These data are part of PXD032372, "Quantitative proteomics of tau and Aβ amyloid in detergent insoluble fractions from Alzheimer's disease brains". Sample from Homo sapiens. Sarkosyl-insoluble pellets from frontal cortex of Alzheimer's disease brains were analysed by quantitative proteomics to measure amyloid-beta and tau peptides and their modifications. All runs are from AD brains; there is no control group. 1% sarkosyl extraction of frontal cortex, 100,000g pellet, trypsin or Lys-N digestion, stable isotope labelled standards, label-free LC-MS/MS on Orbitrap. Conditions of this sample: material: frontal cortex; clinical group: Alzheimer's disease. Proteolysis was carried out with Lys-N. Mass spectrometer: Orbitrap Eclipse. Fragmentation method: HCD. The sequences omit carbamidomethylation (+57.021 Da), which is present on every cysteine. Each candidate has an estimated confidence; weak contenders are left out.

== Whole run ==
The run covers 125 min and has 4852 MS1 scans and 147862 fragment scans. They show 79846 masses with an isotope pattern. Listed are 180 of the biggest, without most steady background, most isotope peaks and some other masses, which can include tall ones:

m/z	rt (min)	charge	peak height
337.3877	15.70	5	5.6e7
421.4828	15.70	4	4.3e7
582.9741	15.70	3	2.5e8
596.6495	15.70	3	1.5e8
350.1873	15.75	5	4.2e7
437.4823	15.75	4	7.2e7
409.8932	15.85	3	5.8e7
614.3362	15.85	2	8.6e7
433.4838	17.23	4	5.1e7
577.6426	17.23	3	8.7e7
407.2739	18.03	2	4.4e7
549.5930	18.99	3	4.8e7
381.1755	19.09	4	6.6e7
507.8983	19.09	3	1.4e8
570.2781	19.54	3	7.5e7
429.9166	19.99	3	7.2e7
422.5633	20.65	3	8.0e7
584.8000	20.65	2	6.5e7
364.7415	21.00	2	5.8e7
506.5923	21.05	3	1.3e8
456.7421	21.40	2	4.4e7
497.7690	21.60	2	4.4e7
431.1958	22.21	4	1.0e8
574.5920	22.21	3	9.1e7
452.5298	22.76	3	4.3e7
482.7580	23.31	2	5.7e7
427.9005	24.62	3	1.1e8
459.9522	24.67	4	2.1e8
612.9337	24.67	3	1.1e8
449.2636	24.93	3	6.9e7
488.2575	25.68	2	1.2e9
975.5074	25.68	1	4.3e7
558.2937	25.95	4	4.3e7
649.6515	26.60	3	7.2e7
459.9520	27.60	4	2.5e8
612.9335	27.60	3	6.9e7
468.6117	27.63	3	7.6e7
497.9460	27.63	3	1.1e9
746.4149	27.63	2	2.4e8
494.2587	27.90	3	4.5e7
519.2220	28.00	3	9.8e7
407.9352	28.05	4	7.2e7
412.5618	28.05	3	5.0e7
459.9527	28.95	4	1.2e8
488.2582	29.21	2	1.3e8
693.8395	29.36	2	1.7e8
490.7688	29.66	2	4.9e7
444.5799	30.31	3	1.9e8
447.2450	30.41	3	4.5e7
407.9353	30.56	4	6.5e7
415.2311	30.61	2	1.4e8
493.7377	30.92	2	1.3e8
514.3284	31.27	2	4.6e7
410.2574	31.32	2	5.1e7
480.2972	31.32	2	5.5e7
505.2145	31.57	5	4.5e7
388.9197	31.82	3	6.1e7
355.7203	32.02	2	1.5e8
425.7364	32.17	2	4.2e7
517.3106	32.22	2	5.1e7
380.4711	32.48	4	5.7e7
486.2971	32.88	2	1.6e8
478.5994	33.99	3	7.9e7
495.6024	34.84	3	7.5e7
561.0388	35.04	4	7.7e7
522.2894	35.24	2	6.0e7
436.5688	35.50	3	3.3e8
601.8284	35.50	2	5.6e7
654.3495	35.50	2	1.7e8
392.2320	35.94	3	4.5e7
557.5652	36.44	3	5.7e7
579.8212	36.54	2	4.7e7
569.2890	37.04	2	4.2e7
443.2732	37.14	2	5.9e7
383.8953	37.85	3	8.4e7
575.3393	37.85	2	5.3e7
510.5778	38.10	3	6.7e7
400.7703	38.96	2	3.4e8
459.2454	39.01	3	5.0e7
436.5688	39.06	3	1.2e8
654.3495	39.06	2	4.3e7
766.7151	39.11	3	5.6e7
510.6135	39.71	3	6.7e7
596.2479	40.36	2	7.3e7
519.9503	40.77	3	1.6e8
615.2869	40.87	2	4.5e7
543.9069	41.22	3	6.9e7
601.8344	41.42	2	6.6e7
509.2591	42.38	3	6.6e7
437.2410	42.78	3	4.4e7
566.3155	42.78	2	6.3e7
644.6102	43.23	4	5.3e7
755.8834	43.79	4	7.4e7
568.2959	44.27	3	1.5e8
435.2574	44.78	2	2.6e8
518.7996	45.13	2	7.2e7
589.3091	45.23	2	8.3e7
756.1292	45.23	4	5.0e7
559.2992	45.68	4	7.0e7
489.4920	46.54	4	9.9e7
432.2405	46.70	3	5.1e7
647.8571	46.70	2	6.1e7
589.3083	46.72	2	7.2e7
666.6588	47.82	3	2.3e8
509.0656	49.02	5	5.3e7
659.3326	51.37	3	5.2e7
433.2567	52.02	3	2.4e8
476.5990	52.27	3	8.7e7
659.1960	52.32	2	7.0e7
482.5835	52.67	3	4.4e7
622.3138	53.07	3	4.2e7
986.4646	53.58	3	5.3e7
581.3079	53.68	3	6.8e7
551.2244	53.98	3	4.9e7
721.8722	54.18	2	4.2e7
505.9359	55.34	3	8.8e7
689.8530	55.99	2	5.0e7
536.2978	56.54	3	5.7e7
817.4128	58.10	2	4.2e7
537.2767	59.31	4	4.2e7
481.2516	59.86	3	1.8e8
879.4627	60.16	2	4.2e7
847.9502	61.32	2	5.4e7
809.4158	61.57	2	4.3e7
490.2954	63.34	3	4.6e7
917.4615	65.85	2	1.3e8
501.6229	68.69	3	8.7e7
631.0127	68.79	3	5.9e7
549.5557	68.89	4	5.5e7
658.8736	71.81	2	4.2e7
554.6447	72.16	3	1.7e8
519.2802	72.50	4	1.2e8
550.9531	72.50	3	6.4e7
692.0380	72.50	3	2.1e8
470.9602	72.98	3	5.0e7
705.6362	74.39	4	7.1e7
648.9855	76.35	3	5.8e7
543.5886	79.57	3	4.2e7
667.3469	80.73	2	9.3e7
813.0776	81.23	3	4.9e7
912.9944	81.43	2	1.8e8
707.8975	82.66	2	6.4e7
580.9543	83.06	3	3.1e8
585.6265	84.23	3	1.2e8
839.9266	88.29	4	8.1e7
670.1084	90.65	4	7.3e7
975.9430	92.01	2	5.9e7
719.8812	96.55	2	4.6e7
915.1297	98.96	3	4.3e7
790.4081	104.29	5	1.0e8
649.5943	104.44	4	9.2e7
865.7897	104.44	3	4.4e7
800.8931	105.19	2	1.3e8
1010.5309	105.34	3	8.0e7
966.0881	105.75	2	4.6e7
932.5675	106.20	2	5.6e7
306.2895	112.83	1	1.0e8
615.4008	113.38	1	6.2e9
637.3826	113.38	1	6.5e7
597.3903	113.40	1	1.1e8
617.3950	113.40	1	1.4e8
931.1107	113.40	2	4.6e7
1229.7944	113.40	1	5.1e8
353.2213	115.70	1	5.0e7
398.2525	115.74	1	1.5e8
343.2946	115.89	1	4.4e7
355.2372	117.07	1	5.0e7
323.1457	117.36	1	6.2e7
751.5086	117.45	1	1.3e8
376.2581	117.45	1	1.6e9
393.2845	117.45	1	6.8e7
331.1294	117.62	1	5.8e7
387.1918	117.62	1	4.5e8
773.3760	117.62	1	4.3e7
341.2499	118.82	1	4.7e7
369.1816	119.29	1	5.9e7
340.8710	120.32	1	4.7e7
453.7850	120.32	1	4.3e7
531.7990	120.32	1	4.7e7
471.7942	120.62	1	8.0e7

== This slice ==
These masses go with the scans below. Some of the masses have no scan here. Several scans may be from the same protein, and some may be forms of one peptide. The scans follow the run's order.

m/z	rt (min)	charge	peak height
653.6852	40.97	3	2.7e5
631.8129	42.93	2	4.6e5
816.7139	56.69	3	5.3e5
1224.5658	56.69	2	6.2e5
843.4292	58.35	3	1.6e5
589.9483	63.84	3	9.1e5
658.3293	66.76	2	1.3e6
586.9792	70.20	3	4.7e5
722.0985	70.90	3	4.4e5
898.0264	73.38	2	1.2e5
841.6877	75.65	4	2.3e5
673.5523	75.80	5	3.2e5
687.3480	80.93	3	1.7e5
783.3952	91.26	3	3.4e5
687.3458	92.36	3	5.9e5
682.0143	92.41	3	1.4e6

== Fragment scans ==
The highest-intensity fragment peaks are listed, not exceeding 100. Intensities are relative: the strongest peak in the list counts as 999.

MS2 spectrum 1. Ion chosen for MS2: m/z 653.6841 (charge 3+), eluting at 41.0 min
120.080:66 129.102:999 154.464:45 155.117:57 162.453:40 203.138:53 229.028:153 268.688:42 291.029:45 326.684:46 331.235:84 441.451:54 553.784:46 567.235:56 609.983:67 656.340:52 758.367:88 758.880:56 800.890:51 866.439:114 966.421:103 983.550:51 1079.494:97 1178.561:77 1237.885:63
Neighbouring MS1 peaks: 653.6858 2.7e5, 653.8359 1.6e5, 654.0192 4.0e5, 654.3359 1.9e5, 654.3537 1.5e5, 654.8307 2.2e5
Marked peaks: 203.138: y(2)+ +AL; 331.235: y(3)+ +K; 866.439: y(16)++; 758.367: b(14)++
Top hit: KVASLEESEGNKQDLKAL
Certainty: low

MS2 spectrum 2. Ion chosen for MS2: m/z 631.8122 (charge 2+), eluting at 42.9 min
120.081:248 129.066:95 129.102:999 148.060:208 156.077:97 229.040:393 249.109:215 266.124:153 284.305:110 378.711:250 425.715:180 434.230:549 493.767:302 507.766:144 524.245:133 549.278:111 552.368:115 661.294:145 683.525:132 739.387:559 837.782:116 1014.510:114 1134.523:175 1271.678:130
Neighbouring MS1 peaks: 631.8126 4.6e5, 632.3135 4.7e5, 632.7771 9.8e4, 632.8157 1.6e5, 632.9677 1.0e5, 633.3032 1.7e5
Marked peaks: 148.060: y(1)+ +E; 249.109: y(2)+ +T; 524.245: y(4)+ +QF; 661.294: y(5)+ +H; 1134.523: y(9)+; 739.387: b(6)+; 434.230: b(7)++ +Q; 1014.510: b(8)+ +F; 507.766: b(8)++; 425.715: b(7)-NH3++; 549.278: b(9)-H2O++; 266.124: int. HQ; 120.081: F immonium
Top hit: KSCLLHQFTE
Certainty: high

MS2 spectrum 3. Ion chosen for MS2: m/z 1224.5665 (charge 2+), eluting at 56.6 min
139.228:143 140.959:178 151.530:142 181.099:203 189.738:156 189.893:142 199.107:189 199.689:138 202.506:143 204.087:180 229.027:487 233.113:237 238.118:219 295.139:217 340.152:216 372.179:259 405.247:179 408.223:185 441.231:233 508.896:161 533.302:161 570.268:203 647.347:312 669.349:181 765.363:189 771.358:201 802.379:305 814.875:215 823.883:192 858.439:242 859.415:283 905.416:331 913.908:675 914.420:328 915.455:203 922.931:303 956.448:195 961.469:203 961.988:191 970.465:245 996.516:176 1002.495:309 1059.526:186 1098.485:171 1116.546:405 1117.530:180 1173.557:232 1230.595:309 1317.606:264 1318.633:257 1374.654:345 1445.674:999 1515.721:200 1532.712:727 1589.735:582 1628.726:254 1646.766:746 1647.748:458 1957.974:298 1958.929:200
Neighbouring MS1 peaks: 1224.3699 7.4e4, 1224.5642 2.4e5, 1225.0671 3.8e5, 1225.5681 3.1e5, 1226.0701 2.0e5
Marked peaks: 233.113: y(2)+ +VD; 802.379: y(7)+; 859.415: y(8)+ +G; 405.247: b(3)+ +KLY; 533.302: b(4)+ +Q; 647.347: b(6)+ +GG; 858.439: b(9)+ +PGG; 915.455: b(10)+ +G; 1002.495: b(11)+ +S; 1059.526: b(12)+ +G; 1116.546: b(13)+ +G; 1173.557: b(14)+ +G; 1230.595: b(15)+ +G; 1317.606: b(16)+ +S; 1374.654: b(17)+ +G; 1445.674: b(18)+ +A; 1532.712: b(19)+ +S; 1589.735: b(20)+ +G; 1646.766: b(21)+ +G; 823.883: b(21)++; 922.931: b(23)++ +PT; 1957.974: b(24)+ +I; 1628.726: b(21)-H2O+; 814.875: b(21)-H2O++; 913.908: b(23)-H2O++; 914.420: b(23)-NH3++; 970.465: b(24)-H2O++; 181.099: int. PT-H2O; 199.107: int. PT; 372.179: int. IEE; 441.231: int. PTIE; 669.349: int. PTIEEV
Top hit: KLYQGGPGGGSGGGGSGASGGPTIEEVD
Certainty: high

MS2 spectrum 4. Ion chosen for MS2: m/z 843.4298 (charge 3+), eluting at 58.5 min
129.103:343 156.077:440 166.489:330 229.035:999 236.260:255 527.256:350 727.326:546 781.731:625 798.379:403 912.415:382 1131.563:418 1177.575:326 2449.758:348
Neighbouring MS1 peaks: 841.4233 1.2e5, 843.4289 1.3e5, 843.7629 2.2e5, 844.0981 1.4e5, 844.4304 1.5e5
Marked peaks: 156.077: y(1)+ +H; 527.256: y(5)+; 727.326: y(7)+ +AE; 798.379: y(8)+ +A; 912.415: y(9)+ +N; 129.103: b(2)++ +KK
Top hit: KKIYQNIQDGSLDLNAAESGVQH
Certainty: fairly high

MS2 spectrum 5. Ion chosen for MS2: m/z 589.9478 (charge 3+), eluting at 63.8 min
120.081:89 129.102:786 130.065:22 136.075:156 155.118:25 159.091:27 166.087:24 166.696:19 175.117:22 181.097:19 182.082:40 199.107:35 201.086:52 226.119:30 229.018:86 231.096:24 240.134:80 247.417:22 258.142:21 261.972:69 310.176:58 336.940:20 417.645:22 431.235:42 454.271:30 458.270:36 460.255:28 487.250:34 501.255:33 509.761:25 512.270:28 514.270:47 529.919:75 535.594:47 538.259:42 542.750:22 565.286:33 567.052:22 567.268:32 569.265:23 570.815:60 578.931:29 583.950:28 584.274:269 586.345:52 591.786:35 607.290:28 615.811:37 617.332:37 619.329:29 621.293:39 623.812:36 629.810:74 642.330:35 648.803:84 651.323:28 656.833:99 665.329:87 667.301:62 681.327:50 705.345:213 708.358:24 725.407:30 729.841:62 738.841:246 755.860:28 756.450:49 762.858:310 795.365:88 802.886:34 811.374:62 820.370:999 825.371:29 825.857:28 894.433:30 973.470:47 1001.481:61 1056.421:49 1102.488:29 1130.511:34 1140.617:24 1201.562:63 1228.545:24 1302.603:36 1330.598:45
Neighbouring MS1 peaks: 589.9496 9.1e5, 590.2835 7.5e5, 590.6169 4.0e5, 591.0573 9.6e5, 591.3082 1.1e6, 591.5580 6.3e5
Marked peaks: 182.082: y(1)+ +Y; 538.259: y(4)+ +AER; 667.301: y(5)+ +E; 795.365: y(6)+ +Q; 894.433: y(7)+ +V; 648.803: y(10)++ +DRM; 705.345: y(11)++ +I; 762.858: y(12)++ +D; 820.370: y(13)++ +D; 973.470: b(8)+; 487.250: b(8)++; 651.323: b(11)++ +QEA; 811.374: y(13)-H2O++; 226.119: b(2)-H2O+; 569.265: b(5)-H2O+; 542.750: b(9)-NH3++; 607.290: b(10)-NH3++; 583.950: prec-H2O+++; 584.274: prec-NH3+++; 201.086: int. EA; 136.075: Y immonium
Top hit: KDDIDRMVQEAERY
Certainty: high

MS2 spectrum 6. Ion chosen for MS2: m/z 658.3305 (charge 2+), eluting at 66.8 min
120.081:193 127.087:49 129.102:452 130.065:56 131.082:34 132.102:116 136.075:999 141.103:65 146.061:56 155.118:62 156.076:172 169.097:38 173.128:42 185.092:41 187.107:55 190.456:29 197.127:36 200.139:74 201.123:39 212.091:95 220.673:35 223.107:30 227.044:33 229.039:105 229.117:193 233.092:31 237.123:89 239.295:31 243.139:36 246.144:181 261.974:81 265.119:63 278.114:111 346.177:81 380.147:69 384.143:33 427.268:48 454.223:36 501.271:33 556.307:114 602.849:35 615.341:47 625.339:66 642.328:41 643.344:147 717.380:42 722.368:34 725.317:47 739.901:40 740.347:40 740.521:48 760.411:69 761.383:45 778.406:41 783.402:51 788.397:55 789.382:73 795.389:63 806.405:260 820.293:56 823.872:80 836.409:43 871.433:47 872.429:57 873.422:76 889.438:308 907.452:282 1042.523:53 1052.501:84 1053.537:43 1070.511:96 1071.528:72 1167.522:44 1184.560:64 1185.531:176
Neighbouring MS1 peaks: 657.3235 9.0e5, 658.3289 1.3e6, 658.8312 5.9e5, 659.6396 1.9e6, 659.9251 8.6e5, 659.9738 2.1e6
Marked peaks: 132.102: y(1)+ +I; 246.144: y(2)+ +N; 427.268: b(4)+; 556.307: b(5)+ +E; 643.344: b(6)+ +S; 806.405: b(7)+ +Y; 907.452: b(8)+ +T; 454.223: b(8)++; 1070.511: b(9)+ +Y; 1184.560: b(10)+ +N; 229.117: y(2)-NH3+; 625.339: b(6)-H2O+; 788.397: b(7)-H2O+; 789.382: b(7)-NH3+; 889.438: b(8)-H2O+; 1052.501: b(9)-H2O+; 1167.522: b(10)-NH3+; 778.406: a(7)+; 1042.523: a(9)+; 237.123: int. YT-CO; 265.119: int. YT; 278.114: int. YN; 380.147: int. ESY; 136.075: Y immonium
Top hit: KNALESYTYNI
Certainty: high

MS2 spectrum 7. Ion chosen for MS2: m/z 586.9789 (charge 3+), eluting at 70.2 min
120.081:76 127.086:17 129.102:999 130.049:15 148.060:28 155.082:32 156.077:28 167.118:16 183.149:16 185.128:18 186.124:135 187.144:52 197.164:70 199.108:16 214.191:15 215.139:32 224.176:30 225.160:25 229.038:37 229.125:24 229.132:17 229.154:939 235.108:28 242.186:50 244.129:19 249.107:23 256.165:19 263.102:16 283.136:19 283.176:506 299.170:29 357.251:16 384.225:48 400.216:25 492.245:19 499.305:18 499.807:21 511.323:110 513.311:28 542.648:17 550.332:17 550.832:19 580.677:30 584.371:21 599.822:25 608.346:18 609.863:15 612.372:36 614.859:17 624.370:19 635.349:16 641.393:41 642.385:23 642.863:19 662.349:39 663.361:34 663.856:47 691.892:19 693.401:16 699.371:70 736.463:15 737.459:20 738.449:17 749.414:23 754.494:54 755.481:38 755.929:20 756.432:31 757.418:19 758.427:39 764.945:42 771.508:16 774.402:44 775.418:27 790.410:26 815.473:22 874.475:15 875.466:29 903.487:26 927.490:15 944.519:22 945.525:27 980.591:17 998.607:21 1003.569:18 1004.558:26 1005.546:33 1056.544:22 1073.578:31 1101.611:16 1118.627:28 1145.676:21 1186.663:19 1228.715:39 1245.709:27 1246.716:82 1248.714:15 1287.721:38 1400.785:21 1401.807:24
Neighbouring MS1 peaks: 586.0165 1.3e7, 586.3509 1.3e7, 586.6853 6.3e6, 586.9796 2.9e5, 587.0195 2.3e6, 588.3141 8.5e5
Marked peaks: 148.060: y(1)+ +E; 249.107: y(2)+ +T; 400.216: b(4)+; 599.822: b(11)++; 663.856: b(12)++ +Q; 699.371: b(13)++ +A; 130.049: y(1)-H2O+
Top hit: KEAADTERLALQALTE
Certainty: fairly high
Another precursor seems to contribute: KLTIQGLKDFTPGKPL/3 at m/z 586.02, with 229.154: y(2)+; 242.186: b(2)+; 357.251: y(3)+; 511.323: y(5)+; 584.371: b(5)+; 612.372: y(6)+; 641.393: b(6)+; 1245.709: b(11)+

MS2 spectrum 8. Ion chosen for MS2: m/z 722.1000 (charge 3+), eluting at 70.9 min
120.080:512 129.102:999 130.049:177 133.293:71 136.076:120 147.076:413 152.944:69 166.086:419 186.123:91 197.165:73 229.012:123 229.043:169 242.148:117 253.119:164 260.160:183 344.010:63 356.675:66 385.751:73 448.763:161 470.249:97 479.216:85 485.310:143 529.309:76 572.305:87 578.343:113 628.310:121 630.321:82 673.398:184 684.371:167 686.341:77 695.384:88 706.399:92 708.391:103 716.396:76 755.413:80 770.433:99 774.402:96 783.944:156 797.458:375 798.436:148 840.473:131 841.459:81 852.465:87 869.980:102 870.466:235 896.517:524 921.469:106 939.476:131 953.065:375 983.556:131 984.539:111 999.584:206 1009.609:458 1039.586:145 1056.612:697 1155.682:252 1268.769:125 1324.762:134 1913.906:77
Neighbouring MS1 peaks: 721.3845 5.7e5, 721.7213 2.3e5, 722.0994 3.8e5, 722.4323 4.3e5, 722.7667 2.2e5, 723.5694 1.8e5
Marked peaks: 147.076: y(1)+ +Q; 260.160: y(2)+ +I; 485.310: y(4)+ +PK; 999.584: y(9)+; 1056.612: y(10)+ +G; 1155.682: y(11)+ +V; 578.343: y(11)++; 1268.769: y(12)+ +L; 186.123: b(2)+ +KG; 684.371: b(6)+; 797.458: b(7)+ +I; 896.517: b(8)+ +V; 448.763: b(8)++; 1009.609: b(9)+ +L; 783.944: b(15)++; 953.065: b(18)++ +IPK; 130.049: y(1)-NH3+; 242.148: y(2)-H2O+; 1039.586: y(10)-NH3+
Top hit: KGQIQEIVLVGGSTRIPKIQ
Certainty: high

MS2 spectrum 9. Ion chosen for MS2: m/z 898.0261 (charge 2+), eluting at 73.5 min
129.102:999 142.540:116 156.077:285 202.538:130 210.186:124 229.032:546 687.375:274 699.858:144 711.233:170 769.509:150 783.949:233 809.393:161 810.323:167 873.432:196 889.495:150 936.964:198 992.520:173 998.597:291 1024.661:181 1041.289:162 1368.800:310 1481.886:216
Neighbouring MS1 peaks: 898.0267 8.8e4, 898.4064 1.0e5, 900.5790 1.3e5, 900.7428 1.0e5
Marked peaks: 687.375: y(7)+; 998.597: y(10)+ +VLV; 783.949: b(15)++
Top hit: KGQIQEIVLVGGSTRIP
Certainty: fairly high

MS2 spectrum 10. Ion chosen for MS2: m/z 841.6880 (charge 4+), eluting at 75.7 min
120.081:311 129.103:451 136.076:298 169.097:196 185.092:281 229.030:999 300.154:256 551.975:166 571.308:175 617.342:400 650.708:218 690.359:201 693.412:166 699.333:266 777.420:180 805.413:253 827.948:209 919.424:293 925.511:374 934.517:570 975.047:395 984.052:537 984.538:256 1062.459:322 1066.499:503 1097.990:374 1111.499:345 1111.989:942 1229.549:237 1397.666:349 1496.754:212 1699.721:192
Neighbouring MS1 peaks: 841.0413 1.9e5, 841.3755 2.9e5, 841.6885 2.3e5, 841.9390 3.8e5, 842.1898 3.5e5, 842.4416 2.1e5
Marked peaks: 690.359: y(6)+; 919.424: y(8)+ +ND; 1066.499: y(9)+ +F; 1229.549: y(10)+ +Y; 1397.666: y(12)+ +PA; 699.333: y(12)++; 571.308: b(5)+; 805.413: b(7)+ +AY; 551.975: b(16)+++; 934.517: b(18)++ +IT; 984.052: b(19)++ +V; 925.511: b(18)-H2O++; 975.047: b(19)-H2O++; 777.420: a(7)+; 169.097: int. PA; 120.081: F immonium; 136.076: Y immonium
Top hit: KEIAEAYLGGKVHSAVITVPAYFNDSQRQAT
Certainty: fairly high

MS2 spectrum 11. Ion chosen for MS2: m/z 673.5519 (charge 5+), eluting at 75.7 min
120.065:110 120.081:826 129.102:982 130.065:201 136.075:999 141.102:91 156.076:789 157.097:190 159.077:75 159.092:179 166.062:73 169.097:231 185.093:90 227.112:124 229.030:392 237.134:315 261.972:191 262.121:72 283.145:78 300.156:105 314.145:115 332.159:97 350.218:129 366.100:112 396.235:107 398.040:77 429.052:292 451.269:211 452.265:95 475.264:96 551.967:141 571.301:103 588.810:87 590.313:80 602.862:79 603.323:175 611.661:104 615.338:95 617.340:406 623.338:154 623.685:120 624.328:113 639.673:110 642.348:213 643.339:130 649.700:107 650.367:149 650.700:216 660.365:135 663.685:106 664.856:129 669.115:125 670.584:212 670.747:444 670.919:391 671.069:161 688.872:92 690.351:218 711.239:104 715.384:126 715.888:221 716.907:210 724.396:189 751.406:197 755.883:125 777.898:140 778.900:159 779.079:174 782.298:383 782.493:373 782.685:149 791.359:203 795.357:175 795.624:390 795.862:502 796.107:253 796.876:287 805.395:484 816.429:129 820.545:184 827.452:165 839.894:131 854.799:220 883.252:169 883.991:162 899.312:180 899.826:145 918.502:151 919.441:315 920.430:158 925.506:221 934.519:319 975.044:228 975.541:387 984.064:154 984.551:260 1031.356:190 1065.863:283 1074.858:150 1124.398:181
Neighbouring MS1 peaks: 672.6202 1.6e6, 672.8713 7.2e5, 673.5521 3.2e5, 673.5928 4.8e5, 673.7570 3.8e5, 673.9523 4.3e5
The same neutral mass as scan 10, in a different charge state and at about the same time. Shared peaks include scan 10's b(5)+, b(7)+, b(16)+++, b(18)++, b(19)++, y(6)+ and y(8)+.
Marked peaks: 120.065: y(1)+ +T; 475.264: y(4)+ +RQA; 603.323: y(5)+ +Q; 690.351: y(6)+ +S; 919.441: y(8)+ +ND; 571.301: b(5)+; 642.348: b(6)+ +A; 805.395: b(7)+ +Y; 918.502: b(8)+ +L; 827.452: b(16)++; 551.967: b(16)+++; 883.991: b(17)++ +I; 934.519: b(18)++ +T; 623.338: b(18)+++; 984.064: b(19)++ +V; 624.328: b(6)-H2O+; 925.506: b(18)-H2O++; 975.044: b(19)-H2O++; 975.541: b(19)-NH3++; 332.159: int. PAY; 452.265: int. KVHS; 120.081: F immonium; 136.075: Y immonium
Top hit: KEIAEAYLGGKVHSAVITVPAYFNDSQRQAT
Certainty: fairly high

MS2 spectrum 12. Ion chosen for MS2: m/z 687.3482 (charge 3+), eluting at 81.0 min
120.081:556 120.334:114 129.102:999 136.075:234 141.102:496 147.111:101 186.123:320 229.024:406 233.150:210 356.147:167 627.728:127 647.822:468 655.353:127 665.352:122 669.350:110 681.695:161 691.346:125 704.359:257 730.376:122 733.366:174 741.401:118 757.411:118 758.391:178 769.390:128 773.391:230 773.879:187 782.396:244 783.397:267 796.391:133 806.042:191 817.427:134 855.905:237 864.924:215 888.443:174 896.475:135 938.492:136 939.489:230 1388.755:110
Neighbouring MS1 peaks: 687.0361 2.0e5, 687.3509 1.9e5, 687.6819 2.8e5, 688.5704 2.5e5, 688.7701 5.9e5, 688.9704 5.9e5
Marked peaks: 233.150: y(2)+ +LT; 186.123: b(2)+ +KG; 939.489: b(8)+; 647.822: b(11)++ +PEE; 704.359: b(12)++ +I; 864.924: b(15)++ +SSM[Oxidation]; 782.396: b(14)-H2O++; 855.905: b(15)-H2O++; 356.147: int. PEE; 120.081: F immonium
Top hit: KGETKTFFPEEISSM[Oxidation]VLT
Certainty: fairly high

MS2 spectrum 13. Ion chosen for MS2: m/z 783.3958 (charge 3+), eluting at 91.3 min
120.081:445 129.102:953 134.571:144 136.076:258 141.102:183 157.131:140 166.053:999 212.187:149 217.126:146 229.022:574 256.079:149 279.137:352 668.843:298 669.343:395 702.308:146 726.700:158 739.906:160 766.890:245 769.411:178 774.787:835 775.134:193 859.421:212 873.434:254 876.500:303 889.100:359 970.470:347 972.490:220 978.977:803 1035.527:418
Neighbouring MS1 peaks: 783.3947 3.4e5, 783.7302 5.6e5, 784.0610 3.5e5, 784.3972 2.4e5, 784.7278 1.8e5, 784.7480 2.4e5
Marked peaks: 166.053: y(1)+ +M[Oxidation]; 279.137: y(2)+ +L; 873.434: b(8)+; 972.490: b(9)+ +V; 978.977: b(18)++; 1035.527: b(19)++ +L; 970.470: b(18)-NH3++
Top hit: KSSEIEQAVQSLDRNGVDLLM[Oxidation]
Certainty: fairly high

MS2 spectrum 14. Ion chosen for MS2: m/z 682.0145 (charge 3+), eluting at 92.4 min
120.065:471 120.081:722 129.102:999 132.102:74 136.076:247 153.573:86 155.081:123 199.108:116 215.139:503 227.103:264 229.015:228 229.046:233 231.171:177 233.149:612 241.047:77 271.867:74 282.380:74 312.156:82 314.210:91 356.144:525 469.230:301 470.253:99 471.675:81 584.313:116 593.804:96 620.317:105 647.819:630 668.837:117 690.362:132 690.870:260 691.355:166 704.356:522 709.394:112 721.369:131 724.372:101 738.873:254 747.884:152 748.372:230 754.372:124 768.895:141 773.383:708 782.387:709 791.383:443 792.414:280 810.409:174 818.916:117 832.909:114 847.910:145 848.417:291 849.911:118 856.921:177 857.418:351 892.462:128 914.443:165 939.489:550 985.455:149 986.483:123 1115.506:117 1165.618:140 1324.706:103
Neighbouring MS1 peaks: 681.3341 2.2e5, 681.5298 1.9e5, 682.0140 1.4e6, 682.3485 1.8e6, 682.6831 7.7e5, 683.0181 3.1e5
Relative to scan 12, this peptide measures about 16.00 Da lighter. Shared peaks include that scan's b(8)+, b(11)++, b(12)++ and y(2)+. Moved by the same mass, divided by the ion's charge: that scan's b(15)++ to 856.921.
Marked peaks: 120.065: y(1)+ +T; 233.149: y(2)+ +L; 792.414: b(7)+; 939.489: b(8)+ +F; 470.253: b(8)++; 647.819: b(11)++ +PEE; 704.356: b(12)++ +I; 747.884: b(13)++ +S; 791.383: b(14)++ +S; 856.921: b(15)++ +M; 215.139: y(2)-H2O+; 314.210: y(3)-H2O+; 738.873: b(13)-H2O++; 782.387: b(14)-H2O++; 847.910: b(15)-H2O++; 848.417: b(15)-NH3++; 199.108: int. PE-CO; 227.103: int. PE; 356.144: int. PEE; 469.230: int. PEEI; 120.081: F immonium; 857.418: b(15)++ isotope
Top hit: KGETKTFFPEEISSMVLT
Certainty: high

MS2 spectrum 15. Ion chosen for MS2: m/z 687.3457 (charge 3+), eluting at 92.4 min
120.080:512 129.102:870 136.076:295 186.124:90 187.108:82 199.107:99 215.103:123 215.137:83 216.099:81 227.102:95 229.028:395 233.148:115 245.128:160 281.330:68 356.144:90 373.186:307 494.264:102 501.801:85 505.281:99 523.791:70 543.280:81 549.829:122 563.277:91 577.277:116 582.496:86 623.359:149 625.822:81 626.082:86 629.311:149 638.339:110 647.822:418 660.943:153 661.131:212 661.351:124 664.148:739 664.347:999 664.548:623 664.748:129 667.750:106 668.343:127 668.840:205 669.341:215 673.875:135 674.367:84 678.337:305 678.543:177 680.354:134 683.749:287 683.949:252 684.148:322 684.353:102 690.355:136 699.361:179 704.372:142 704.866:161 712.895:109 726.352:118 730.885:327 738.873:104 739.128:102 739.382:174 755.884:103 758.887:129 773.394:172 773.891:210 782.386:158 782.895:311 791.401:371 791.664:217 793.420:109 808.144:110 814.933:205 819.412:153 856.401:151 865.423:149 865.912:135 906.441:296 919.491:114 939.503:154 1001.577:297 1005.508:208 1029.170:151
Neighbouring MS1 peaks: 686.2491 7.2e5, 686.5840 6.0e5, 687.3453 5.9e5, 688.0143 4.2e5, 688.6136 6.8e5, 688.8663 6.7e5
The same precursor as scan 12, but 11 min later. Shared peaks include that scan's b(2)+, b(8)+, b(11)++, b(12)++ and y(2)+.
Marked peaks: 233.148: y(2)+ +LT; 186.124: b(2)+ +KG; 939.503: b(8)+; 647.822: b(11)++ +PEE; 704.372: b(12)++ +I; 791.401: b(14)++ +SS; 215.137: y(2)-H2O+; 738.873: b(13)-H2O++; 739.382: b(13)-NH3++; 782.386: b(14)-H2O++; 782.895: b(14)-NH3++; 856.401: b(15)-NH3++; 120.080: F immonium
Top hit: KGETKTFFPEEISSM[Oxidation]VLT
Certainty: fairly high

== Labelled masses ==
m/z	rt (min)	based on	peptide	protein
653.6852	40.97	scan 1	KVASLEESEGNKQDLKAL (uncertain)	CKAP4, if the peptide is right
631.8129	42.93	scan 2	KSCLLHQFTE	RAB14
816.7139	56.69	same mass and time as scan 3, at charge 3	KLYQGGPGGGSGGGGSGASGGPTIEEVD	HSPA2
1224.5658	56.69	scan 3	KLYQGGPGGGSGGGGSGASGGPTIEEVD	HSPA2
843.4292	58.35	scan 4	KKIYQNIQDGSLDLNAAESGVQH	RAB14
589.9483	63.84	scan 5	KDDIDRMVQEAERY	HSPA2
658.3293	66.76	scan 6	KNALESYTYNI	HSPA2
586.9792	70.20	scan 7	KEAADTERLALQALTE	CKAP4
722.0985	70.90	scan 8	KGQIQEIVLVGGSTRIPKIQ	HSPA2
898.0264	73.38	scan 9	KGQIQEIVLVGGSTRIP	HSPA2
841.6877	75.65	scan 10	KEIAEAYLGGKVHSAVITVPAYFNDSQRQAT	HSPA2
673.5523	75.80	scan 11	KEIAEAYLGGKVHSAVITVPAYFNDSQRQAT	HSPA2
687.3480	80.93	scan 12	KGETKTFFPEEISSM[Oxidation]VLT	HSPA2
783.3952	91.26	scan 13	KSSEIEQAVQSLDRNGVDLLM[Oxidation]	ARPC5L
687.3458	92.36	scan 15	KGETKTFFPEEISSM[Oxidation]VLT	HSPA2
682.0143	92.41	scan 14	KGETKTFFPEEISSMVLT	HSPA2

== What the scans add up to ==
- Scans 2 and 4: 2 peptides of Ras-related protein Rab-14 (RAB14, P61106). These scans cover residues 24-33 and 170-192 of its 215 residues.
- Scans 3, 5, 6, 8, 9, 10, 11, 12, 14 and 15: 7 peptides of Heat shock-related 70 kDa protein 2 (HSPA2, P54652). These scans cover residues 109-126, 129-159, 331-350, 515-528, 542-552 and 612-639 of its 639 residues.